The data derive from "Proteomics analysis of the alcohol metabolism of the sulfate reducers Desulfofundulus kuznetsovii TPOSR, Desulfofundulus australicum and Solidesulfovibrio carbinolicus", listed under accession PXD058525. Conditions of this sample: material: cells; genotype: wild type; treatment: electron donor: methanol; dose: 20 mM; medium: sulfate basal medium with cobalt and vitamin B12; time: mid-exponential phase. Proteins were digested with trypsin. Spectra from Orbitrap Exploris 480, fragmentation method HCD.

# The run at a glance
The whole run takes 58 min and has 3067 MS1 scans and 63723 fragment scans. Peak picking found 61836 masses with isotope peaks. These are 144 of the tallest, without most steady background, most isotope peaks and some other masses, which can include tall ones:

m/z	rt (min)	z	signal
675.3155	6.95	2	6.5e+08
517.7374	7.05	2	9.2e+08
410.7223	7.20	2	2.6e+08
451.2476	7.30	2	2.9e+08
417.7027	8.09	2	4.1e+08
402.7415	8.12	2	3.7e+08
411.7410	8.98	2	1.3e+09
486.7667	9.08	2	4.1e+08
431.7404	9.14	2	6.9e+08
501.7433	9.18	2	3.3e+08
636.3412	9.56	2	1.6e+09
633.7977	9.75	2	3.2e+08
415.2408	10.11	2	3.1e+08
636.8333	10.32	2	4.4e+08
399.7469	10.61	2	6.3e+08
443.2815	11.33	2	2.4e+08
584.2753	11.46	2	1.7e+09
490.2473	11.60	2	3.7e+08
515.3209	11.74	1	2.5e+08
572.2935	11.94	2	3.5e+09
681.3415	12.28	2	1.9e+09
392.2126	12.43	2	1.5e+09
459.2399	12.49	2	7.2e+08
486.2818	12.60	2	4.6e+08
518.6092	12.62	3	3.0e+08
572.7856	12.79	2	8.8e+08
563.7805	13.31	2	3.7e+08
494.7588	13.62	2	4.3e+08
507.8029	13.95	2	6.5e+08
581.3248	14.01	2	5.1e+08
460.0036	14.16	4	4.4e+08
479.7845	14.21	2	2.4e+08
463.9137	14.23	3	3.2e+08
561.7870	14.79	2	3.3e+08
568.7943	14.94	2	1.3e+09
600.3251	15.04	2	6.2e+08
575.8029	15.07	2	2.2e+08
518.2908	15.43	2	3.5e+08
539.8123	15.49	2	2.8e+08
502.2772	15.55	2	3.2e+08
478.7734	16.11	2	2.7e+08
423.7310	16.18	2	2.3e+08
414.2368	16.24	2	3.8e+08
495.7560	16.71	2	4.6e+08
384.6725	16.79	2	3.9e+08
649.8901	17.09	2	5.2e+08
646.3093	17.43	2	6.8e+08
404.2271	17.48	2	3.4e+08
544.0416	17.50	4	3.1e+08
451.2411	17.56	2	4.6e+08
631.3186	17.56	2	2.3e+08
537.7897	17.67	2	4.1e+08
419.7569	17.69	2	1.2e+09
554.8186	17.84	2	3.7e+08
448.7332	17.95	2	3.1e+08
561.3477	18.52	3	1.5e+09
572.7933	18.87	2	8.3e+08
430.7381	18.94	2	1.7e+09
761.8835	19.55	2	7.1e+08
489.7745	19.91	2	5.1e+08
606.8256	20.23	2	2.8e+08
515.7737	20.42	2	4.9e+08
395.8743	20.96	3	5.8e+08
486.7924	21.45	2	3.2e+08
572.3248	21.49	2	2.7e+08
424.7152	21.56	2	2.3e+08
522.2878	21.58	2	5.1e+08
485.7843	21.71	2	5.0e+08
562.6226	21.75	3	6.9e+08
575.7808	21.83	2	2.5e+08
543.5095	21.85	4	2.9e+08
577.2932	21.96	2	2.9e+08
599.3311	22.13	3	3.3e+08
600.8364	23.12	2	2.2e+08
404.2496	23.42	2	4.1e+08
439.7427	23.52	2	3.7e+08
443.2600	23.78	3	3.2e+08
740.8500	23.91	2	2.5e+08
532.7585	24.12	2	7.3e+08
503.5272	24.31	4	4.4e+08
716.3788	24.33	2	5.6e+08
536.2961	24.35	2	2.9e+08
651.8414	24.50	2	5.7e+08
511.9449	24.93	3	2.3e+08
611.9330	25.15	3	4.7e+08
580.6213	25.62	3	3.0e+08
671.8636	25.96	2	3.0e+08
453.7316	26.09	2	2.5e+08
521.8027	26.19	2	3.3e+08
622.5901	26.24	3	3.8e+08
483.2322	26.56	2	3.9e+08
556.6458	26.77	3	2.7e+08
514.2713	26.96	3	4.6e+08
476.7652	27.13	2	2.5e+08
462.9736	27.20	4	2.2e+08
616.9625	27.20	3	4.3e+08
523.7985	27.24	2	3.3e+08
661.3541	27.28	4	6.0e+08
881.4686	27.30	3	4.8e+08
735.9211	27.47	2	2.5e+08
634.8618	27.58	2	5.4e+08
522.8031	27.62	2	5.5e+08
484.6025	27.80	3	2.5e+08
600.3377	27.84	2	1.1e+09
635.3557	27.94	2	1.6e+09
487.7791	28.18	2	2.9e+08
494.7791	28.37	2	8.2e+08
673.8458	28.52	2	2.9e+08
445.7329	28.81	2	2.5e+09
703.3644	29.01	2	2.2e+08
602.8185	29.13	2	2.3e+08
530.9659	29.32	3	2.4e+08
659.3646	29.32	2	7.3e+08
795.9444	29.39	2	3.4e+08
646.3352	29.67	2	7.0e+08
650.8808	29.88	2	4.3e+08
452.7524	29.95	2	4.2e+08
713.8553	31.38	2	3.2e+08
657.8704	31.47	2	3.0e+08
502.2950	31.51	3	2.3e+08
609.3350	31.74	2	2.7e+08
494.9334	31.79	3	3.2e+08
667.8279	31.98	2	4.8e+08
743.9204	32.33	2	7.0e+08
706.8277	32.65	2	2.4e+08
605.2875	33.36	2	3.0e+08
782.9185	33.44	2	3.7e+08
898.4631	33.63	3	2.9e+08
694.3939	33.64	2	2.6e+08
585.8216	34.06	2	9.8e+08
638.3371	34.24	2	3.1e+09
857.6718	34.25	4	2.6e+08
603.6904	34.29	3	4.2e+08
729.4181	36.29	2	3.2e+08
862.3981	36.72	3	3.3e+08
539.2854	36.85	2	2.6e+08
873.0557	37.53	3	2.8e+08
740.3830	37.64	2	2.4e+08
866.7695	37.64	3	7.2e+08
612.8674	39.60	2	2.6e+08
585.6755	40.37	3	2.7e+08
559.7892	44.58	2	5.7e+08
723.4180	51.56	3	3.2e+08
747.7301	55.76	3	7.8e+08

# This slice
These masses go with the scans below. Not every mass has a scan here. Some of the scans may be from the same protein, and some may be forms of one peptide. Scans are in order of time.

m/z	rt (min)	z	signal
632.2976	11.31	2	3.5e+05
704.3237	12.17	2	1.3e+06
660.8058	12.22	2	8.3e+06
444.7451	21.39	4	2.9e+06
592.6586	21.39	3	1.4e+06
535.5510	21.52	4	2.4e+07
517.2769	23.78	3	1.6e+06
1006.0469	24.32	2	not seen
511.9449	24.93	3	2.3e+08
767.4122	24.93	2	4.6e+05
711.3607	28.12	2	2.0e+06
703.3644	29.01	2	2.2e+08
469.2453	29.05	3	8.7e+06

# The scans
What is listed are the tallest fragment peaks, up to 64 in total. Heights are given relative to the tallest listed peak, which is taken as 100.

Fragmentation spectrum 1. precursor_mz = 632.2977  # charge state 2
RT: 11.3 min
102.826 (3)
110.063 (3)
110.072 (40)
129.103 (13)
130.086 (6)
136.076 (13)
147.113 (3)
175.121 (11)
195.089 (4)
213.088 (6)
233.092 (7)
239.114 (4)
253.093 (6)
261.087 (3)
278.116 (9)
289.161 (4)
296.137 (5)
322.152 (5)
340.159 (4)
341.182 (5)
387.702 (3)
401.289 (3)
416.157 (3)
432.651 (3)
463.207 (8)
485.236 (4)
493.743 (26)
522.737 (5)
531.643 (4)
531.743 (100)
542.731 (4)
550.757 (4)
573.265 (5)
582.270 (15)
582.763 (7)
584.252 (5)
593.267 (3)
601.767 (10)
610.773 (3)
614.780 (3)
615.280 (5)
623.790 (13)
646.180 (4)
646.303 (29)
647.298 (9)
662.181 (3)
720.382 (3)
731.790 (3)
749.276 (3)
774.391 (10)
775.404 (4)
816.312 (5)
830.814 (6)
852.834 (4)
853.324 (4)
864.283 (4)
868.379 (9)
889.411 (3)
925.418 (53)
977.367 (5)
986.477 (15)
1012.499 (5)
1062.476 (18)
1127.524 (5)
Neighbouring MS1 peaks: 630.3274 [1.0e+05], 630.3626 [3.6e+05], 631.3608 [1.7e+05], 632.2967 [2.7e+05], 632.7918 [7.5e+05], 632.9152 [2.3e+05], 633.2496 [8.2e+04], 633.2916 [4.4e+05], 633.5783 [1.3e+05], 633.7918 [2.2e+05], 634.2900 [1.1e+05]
What it could be:
1. YNPDKPMENR (confidence 99%)
Assignments: 136.076 imm. Y; 175.121 y1; 261.087 b2-NH3; 278.116 b2; 289.161 y2; 341.182 internal PDK; 387.702 y6^2; 493.743 y8^2; 550.757 y9^2; 623.790 parent-NH3^2; 646.303 y5; 774.391 y6; 889.411 y7; 986.477 y8

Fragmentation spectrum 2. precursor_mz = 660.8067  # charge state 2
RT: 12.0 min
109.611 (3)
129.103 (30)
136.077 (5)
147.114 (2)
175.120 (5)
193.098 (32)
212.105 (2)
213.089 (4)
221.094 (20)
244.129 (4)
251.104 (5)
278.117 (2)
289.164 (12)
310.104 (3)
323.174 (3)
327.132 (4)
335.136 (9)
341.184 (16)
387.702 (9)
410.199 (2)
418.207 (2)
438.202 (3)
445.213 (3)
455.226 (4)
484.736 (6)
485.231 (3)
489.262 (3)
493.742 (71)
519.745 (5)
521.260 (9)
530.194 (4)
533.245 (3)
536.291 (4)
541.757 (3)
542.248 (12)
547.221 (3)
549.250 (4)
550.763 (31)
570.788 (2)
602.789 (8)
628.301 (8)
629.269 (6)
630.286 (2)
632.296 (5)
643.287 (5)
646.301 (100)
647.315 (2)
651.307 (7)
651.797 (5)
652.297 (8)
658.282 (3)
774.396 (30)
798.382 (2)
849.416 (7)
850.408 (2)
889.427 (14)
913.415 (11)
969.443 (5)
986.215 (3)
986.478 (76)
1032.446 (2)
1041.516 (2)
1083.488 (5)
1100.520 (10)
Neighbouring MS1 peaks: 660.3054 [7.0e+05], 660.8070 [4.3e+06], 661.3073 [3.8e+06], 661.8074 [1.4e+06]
Against scan 1, the neutral mass is about 57.02 Da heavier. Shared peaks include that scan's y2, y5, y6, y6^2, y7, y8, y8^2 and y9^2. Moved by the same mass: scan 1's b2 to 335.136 (b3 here).
What it could be:
1. GYNPDKPMENR (confidence 99%)
Assignments: 136.077 imm. Y; 175.120 y1; 193.098 a2; 212.105 internal NP; 213.089 internal PD; 221.094 b2; 244.129 internal DK; 278.117 internal YN; 289.164 y2; 327.132 internal NPD; 335.136 b3; 341.184 internal PDK; 387.702 y6^2; 418.207 y3; 445.213 y7^2; 455.226 internal NPDK; 484.736 y8-H2O^2; 485.231 y8-NH3^2; 493.742 y8^2; 530.194 b5-NH3; 541.757 y9-H2O^2; 542.248 y9-NH3^2; 547.221 b5; 549.250 y4; 550.763 y9^2; 629.269 y5-NH3; 632.296 y10^2; 646.301 y5; 651.797 parent-H2O^2; 652.297 parent-NH3^2; 658.282 b6-NH3; 774.396 y6; 889.427 y7; 969.443 y8-NH3; 986.478 y8; 1032.446 b9; 1083.488 y9-NH3; 1100.520 y9

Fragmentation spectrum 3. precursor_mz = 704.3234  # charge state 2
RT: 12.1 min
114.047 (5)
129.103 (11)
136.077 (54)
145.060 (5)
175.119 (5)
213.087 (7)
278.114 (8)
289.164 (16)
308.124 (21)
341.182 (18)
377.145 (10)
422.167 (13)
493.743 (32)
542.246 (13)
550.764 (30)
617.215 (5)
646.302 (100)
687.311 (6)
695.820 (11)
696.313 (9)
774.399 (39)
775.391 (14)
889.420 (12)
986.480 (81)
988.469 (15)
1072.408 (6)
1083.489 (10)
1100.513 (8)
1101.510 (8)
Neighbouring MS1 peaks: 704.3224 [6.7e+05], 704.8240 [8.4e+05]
Compared with scan 2, the neutral mass is about 87.03 Da heavier. Recurring here: that scan's y2, y5, y6, y7, y8, y8^2, y9 and y9^2. Shifted by that mass: scan 2's b2 to 308.124 (b3 here), b3 to 422.167 (b4 here).
What it could be:
1. SGYNPDKPMENR (confidence 99%)
Assignments: 136.077 imm. Y; 145.060 b2; 175.119 y1; 213.087 internal PD; 278.114 internal YN; 289.164 y2; 308.124 b3; 341.182 internal PDK; 422.167 b4; 493.743 y8^2; 542.246 y9-NH3^2; 550.764 y9^2; 617.215 b6-NH3; 646.302 y5; 695.820 parent-NH3^2; 774.399 y6; 889.420 y7; 986.480 y8; 1083.489 y9-NH3; 1100.513 y9; 1101.510 y9 13C

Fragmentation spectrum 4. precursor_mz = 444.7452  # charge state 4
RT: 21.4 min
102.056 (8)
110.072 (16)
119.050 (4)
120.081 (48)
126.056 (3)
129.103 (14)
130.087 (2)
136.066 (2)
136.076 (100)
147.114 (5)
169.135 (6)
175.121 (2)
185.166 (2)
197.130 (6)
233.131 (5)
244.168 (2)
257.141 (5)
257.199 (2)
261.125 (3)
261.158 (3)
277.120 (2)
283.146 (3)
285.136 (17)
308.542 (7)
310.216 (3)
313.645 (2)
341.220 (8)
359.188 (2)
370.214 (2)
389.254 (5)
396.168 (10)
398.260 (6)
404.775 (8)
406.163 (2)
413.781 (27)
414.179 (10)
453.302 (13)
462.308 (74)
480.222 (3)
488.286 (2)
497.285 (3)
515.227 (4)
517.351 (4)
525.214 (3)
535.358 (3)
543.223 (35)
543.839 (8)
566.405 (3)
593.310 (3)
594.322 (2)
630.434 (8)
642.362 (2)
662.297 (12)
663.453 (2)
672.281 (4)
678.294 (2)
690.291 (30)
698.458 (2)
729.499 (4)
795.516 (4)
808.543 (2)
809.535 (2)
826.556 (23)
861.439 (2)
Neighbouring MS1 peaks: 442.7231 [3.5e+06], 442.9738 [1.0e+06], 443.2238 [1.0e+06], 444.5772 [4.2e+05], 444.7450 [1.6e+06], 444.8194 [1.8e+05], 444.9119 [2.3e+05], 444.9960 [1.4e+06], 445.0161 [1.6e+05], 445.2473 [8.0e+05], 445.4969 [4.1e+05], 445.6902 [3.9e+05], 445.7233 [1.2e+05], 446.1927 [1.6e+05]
What it could be:
1. HFEEFYPPVIKKNK (confidence 99%)
Assignments: 102.056 imm. E; 110.072 imm. H; 120.081 imm. F; 129.103 y1-H2O; 130.087 y1-NH3; 136.076 imm. Y; 147.114 y1; 169.135 internal PV-CO; 197.130 internal PV; 233.131 internal YP-CO; 257.141 a2; 257.199 internal KK; 261.125 internal YP; 261.158 y2; 277.120 internal FE; 285.136 b2; 308.542 y8^3; 310.216 internal PVI; 389.254 y3; 396.168 b3-H2O; 406.163 internal FEE; 413.781 y7^2; 414.179 b3; 462.308 y8^2; 515.227 b8-H2O^2; 517.351 y4; 525.214 b4-H2O; 543.223 b4; 543.839 y9^2; 566.405 internal PVIKK; 630.434 y5; 662.297 a5; 672.281 b5-H2O; 690.291 b5; 729.499 y6; 809.535 y7-NH3; 826.556 y7
Looks chimeric with: LNHDIPGPFPPK (3+), giving 244.168 y2; 341.220 y3; 480.222 b4; 488.286 y4; 593.310 b5; 642.362 y6

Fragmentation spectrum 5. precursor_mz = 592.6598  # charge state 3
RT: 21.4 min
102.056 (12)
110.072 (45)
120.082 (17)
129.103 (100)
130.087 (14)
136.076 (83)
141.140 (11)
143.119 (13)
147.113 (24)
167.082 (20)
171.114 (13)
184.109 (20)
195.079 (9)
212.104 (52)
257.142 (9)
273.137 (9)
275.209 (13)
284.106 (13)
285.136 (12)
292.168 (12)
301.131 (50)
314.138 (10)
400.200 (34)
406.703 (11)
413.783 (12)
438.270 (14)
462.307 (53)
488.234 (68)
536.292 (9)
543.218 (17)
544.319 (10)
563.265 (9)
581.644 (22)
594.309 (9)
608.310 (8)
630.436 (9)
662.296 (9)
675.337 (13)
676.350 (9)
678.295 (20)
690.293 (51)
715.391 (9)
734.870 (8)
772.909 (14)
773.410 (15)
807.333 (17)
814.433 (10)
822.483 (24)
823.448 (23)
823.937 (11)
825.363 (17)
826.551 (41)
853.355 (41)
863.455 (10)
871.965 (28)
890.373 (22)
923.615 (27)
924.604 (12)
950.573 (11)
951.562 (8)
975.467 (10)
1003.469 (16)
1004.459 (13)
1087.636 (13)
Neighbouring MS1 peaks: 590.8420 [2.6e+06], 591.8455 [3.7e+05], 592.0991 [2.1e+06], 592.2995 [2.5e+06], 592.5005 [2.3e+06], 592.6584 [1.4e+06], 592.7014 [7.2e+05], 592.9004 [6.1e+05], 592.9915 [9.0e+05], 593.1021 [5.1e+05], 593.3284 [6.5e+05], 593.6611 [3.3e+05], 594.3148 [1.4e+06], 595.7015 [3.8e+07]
Same neutral mass as scan 4, at another charge and at about the same time. The peaks in common include scan 4's b2, b4, b5, y1, y5, y7, y7^2 and y8^2.
What it could be:
1. HFEEFYPPVIKKNK (confidence 98%)
Assignments: 102.056 imm. E; 110.072 imm. H; 120.082 imm. F; 129.103 y1-H2O; 130.087 y1-NH3; 136.076 imm. Y; 147.113 y1; 257.142 a2; 285.136 b2; 413.783 y7^2; 462.307 y8^2; 543.218 b4; 630.436 y5; 662.296 a5; 690.293 b5; 825.363 a6; 826.551 y7; 853.355 b6; 923.615 y8

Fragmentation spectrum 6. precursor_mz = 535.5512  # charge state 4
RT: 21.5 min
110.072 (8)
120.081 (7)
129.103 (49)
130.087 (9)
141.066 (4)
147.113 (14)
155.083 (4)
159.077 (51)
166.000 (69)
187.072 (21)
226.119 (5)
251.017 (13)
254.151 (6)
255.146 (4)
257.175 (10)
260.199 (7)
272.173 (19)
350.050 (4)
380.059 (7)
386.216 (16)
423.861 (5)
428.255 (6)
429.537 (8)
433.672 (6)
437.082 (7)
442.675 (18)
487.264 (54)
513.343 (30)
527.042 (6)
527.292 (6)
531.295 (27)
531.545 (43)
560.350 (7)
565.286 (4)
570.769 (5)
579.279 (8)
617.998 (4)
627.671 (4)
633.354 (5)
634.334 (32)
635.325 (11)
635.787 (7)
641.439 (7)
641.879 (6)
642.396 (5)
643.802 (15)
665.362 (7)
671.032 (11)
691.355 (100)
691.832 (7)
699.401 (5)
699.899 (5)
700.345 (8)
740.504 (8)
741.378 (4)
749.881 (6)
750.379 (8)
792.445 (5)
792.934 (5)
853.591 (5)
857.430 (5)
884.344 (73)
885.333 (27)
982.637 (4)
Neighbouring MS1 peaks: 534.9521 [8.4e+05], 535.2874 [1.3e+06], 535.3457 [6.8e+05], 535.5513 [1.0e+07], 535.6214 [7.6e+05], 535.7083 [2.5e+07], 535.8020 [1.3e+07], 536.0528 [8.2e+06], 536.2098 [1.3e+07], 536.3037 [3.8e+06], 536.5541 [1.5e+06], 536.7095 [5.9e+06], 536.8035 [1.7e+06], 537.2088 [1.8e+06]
What it could be:
1. KNKGQWDYHEIVKPGVLK (confidence 99%)
Assignments: 110.072 imm. H; 129.103 y1-H2O; 130.087 y1-NH3; 147.113 y1; 226.119 b2-NH3; 254.151 internal PGV; 257.175 y5^2; 260.199 y2; 429.537 b10^3; 513.343 y5; 531.295 parent-NH3^4; 531.545 parent-NH3^4 13C; 560.350 y10^2; 570.769 b9-NH3^2; 579.279 b9^2; 641.439 y6; 641.879 y11^2; 643.802 b10^2; 671.032 y17^3; 691.832 b11-NH3^2; 699.401 y12^2; 699.899 y12^2 13C; 700.345 b11^2; 740.504 y7; 749.881 b12^2; 750.379 b12^2 13C; 792.445 y13^2; 853.591 y8; 857.430 b7; 982.637 y9

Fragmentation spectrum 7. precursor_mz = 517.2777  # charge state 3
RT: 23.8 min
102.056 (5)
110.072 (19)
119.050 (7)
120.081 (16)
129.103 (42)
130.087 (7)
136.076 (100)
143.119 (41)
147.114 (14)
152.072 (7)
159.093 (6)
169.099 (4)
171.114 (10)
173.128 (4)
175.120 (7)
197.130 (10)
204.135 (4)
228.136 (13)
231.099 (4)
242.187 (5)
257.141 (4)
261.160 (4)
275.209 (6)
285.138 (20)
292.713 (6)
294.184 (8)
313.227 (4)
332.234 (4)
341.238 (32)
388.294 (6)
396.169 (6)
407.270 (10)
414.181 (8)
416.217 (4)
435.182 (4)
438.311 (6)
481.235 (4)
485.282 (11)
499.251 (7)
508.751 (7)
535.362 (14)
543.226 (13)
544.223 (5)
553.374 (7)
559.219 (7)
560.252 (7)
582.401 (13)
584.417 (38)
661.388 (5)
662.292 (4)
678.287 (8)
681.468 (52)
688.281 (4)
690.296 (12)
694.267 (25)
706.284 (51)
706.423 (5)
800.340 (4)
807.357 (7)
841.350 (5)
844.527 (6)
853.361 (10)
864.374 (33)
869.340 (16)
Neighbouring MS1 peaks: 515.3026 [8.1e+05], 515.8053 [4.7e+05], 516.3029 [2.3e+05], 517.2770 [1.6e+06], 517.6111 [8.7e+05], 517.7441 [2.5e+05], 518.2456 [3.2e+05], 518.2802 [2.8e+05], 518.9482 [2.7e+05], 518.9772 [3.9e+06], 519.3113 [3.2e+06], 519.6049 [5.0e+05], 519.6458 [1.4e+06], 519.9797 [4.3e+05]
What it could be: no reliable match

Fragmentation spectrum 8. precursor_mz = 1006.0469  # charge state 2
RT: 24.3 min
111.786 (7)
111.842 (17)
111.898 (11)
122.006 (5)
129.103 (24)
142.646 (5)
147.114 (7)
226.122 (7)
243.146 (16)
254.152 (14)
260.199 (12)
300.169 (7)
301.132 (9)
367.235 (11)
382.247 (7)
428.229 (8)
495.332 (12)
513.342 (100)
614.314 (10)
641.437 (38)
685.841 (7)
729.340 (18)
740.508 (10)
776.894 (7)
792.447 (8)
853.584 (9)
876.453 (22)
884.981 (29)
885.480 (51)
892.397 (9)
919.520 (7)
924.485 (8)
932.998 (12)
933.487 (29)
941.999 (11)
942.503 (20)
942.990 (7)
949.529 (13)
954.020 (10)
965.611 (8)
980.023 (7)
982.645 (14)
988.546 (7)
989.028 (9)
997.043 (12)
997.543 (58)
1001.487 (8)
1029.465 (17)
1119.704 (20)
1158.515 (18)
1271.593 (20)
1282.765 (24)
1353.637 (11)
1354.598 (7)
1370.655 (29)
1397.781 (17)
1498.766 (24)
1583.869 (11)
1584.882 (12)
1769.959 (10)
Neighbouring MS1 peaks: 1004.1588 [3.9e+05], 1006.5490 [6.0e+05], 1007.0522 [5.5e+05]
Relative to scan 6, this peptide measures about 128.10 Da lighter. Recurring here: that scan's y1, y2, y5, y6, y7, y8, y9 and y13^2. Moved by the same mass, divided by the ion's charge: scan 6's b7 to 729.340 (b6 here), b12^2 to 685.841 (b11^2 here).
What it could be:
1. NKGQWDYHEIVKPGVLK (confidence 98%)
Assignments: 129.103 y1-H2O; 147.114 y1; 226.122 b2-NH3; 243.146 b2; 254.152 internal PGV; 260.199 y2; 300.169 b3; 301.132 internal YH; 367.235 internal PGVL; 382.247 internal VKPG; 428.229 b4; 513.342 y5; 614.314 b5; 641.437 y6; 685.841 b11^2; 729.340 b6; 740.508 y7; 792.447 y13^2; 853.584 y8; 876.453 b15^2; 884.981 y15^2; 885.480 y15^2 13C; 892.397 b7; 924.485 b16-NH3^2; 932.998 b16^2; 965.611 y9-NH3; 982.645 y9; 997.043 parent-H2O^2; 997.543 parent-NH3^2; 1029.465 b8; 1119.704 y10; 1158.515 b9; 1271.593 b10; 1282.765 y11; 1353.637 b11-NH3; 1370.655 b11; 1397.781 y12; 1498.766 b12; 1583.869 y13; 1584.882 y13 13C

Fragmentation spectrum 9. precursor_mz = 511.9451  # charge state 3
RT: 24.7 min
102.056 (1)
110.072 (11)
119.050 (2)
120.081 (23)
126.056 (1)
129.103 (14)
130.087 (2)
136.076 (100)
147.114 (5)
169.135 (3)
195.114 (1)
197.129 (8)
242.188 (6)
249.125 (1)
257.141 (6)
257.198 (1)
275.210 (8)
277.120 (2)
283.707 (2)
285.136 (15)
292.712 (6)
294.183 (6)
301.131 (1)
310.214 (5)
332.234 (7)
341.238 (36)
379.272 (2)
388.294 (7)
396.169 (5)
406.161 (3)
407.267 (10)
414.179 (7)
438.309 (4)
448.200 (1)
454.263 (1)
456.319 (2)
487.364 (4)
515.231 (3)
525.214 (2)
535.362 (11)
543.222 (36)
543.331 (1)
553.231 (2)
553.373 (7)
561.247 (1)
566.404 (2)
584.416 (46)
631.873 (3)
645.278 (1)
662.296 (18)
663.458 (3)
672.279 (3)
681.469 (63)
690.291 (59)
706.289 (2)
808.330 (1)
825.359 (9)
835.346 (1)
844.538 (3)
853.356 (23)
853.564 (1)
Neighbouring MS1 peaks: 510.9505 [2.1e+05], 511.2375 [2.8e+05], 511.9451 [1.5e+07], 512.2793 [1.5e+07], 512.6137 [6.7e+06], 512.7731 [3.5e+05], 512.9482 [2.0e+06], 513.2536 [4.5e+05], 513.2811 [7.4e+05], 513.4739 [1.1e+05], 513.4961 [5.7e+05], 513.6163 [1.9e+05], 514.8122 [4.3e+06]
Compared with scan 4, the neutral mass is about 242.14 Da lighter. Recurring here: that scan's b2, b3, b4, b5 and y1. Shifted by that mass, divided by the ion's charge: that scan's y4 to 275.210 (y2 here), y5 to 388.294 (y3 here), y6 to 487.364 (y4 here), y7 to 584.416 (y5 here), y7^2 to 292.712 (y5^2 here).
What it could be:
1. HFEEFYPPVIKK (confidence 99%)
Assignments: 102.056 imm. E; 110.072 imm. H; 120.081 imm. F; 129.103 y1-H2O; 130.087 y1-NH3; 136.076 imm. Y; 147.114 y1; 169.135 internal PV-CO; 195.114 internal PP; 197.129 internal PV; 242.188 internal IK; 249.125 internal FE-CO; 257.141 a2; 257.198 y2-H2O; 275.210 y2; 277.120 internal FE; 285.136 b2; 292.712 y5^2; 294.183 internal PPV; 310.214 internal PVI; 341.238 y6^2; 388.294 y3; 396.169 b3-H2O; 406.161 internal FEE; 407.267 internal PPVI; 414.179 b3; 438.309 internal PVIK; 487.364 y4; 515.231 b8-H2O^2; 525.214 b4-H2O; 535.362 internal PPVIK; 543.222 b4; 553.231 internal FEEF; 584.416 y5; 662.296 a5; 672.279 b5-H2O; 681.469 y6; 690.291 b5; 825.359 a6; 835.346 b6-H2O; 844.538 y7; 853.356 b6

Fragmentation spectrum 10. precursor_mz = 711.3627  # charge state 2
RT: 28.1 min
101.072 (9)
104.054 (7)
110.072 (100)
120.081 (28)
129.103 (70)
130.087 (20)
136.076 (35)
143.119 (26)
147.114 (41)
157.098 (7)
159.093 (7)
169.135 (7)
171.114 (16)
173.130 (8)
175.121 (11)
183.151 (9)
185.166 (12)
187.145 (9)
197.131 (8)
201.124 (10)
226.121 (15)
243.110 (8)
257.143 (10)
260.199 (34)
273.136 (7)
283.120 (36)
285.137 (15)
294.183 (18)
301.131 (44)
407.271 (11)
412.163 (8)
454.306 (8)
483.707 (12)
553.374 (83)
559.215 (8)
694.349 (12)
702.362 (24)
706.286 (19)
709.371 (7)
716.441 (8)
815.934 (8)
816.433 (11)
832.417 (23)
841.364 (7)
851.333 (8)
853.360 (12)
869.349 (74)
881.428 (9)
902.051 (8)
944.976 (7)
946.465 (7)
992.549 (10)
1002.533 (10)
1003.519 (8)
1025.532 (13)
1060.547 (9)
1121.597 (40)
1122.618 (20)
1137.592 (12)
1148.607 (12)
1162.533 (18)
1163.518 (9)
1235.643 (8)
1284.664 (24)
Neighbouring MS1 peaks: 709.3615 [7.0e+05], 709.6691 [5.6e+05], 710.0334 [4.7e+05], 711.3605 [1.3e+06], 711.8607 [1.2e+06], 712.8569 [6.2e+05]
What it could be:
1. H[Oxidation]FEEFYPPVIK (confidence 30%)
2. something else (confidence 70%)
Assignments: 110.072 imm. H; 120.081 imm. F; 129.103 y1-H2O; 130.087 y1-NH3; 136.076 imm. Y; 147.114 y1; 169.135 internal PV-CO; 197.131 internal PV; 260.199 y2; 273.136 a2; 283.120 b2-H2O; 294.183 internal PPV; 301.131 b2; 407.271 internal PPVI; 412.163 b3-H2O; 483.707 b7^2; 553.374 y5; 559.215 b4; 702.362 parent-H2O^2; 706.286 b5; 716.441 y6; 851.333 b6-H2O; 869.349 b6; 992.549 y8; 1121.597 y9; 1162.533 b9

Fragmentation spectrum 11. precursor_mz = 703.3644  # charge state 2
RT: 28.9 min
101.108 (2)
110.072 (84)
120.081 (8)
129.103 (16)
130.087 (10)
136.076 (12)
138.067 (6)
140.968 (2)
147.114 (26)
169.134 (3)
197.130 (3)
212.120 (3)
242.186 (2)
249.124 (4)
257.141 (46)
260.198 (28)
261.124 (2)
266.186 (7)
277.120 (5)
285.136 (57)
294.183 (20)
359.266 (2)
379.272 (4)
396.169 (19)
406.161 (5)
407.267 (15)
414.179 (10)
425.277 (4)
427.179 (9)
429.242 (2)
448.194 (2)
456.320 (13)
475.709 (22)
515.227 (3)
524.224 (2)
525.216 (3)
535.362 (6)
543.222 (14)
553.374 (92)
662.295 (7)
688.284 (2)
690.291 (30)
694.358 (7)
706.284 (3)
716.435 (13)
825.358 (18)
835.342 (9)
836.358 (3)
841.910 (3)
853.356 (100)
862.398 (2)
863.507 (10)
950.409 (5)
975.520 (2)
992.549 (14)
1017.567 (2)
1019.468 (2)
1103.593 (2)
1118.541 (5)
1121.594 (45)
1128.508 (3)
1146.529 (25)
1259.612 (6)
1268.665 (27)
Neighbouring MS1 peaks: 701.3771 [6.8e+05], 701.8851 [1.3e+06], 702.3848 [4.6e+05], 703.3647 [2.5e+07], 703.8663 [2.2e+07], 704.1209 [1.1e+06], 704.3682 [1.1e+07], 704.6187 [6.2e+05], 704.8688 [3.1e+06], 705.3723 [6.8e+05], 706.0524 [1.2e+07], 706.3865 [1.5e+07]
Relative to scan 9, the neutral mass is about 128.10 Da lighter. The peaks in common include scan 9's b2, b3, b4, b5, b6 and y1. Shifted by that mass: scan 9's y3 to 260.198 (y2 here), y4 to 359.266 (y3 here), y5 to 456.320 (y4 here), y6 to 553.374 (y5 here), y7 to 716.435 (y6 here).
What it could be:
1. HFEEFYPPVIK (confidence 99%)
Assignments: 101.108 imm. K; 110.072 imm. H; 120.081 imm. F; 129.103 y1-H2O; 130.087 y1-NH3; 136.076 imm. Y; 147.114 y1; 169.134 internal PV-CO; 197.130 internal PV; 242.186 y2-H2O; 249.124 internal FE-CO; 257.141 a2; 260.198 y2; 261.124 internal YP; 277.120 internal FE; 285.136 b2; 294.183 internal PPV; 359.266 y3; 396.169 b3-H2O; 406.161 internal FEE; 407.267 internal PPVI; 414.179 b3; 427.179 b6^2; 456.320 y4; 475.709 b7^2; 515.227 b8-H2O^2; 525.216 b4-H2O; 543.222 b4; 553.374 y5; 662.295 a5; 690.291 b5; 694.358 parent-H2O^2; 716.435 y6; 825.358 a6; 835.342 b6-H2O; 853.356 b6; 863.507 y7; 950.409 b7; 975.520 y8-NH3; 992.549 y8; 1118.541 a9; 1121.594 y9; 1146.529 b9; 1259.612 b10; 1268.665 y10

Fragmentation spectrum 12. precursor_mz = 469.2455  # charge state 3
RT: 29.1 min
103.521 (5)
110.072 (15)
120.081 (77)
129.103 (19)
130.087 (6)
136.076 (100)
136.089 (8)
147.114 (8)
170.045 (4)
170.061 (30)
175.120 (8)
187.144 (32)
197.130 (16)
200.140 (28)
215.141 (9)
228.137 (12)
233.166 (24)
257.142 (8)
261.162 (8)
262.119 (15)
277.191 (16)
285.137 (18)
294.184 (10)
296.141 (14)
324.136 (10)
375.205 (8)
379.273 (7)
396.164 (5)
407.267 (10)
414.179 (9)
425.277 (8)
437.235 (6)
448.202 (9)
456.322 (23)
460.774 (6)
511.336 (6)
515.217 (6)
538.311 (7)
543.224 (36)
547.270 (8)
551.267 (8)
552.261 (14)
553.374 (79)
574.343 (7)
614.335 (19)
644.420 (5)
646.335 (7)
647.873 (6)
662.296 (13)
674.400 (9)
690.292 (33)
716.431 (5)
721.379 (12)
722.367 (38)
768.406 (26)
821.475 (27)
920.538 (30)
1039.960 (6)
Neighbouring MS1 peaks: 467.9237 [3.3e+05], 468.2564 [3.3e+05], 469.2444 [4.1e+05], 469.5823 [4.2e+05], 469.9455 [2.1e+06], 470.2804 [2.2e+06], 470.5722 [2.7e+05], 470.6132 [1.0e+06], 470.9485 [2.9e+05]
Same neutral mass as scan 11, in a different charge state and at about the same time. Recurring here: that scan's b2, b3, b4, b5, y1, y4, y5 and y6.
What it could be:
1. HFEEFYPPVIK (confidence 99%)
Assignments: 110.072 imm. H; 120.081 imm. F; 129.103 y1-H2O; 130.087 y1-NH3; 136.076 imm. Y; 147.114 y1; 197.130 internal PV; 257.142 a2; 277.191 y5^2; 285.137 b2; 294.184 internal PPV; 407.267 internal PPVI; 414.179 b3; 456.322 y4; 543.224 b4; 553.374 y5; 662.296 a5; 690.292 b5; 716.431 y6
Looks chimeric with: LFNIVFYHVKK (3+), giving 261.162 b2; 375.205 b3; 511.336 y4; 674.400 y5; 821.475 y6; 920.538 y7

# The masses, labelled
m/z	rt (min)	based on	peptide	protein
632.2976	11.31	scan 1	YNPDKPMENR	dsrB
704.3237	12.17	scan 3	SGYNPDKPMENR	dsrB
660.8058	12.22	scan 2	GYNPDKPMENR	dsrB
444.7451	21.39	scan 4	HFEEFYPPVIKKNK	dsrB
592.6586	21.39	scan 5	HFEEFYPPVIKKNK	dsrB
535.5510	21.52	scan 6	KNKGQWDYHEIVKPGVLK	dsrB
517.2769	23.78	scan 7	unassigned	-
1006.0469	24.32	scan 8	NKGQWDYHEIVKPGVLK	dsrB
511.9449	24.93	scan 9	HFEEFYPPVIKK	dsrB
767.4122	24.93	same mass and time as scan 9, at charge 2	HFEEFYPPVIKK	dsrB
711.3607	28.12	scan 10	H[Oxidation]FEEFYPPVIK (only a guess)	dsrB, if the peptide is right
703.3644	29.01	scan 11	HFEEFYPPVIK	dsrB
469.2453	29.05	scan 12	HFEEFYPPVIK	dsrB

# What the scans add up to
- Scans 1, 2, 3, 4, 5, 6, 8, 9, 11 and 12: 8 peptides of Dissimilatory-type sulfite reductase subunit beta (dsrB, A0A4P6HUH6, Solidesulfovibrio carbinolicus). These scans cover residues 6-17 and 25-53 of its 387 residues. Scan 10 may belong here too.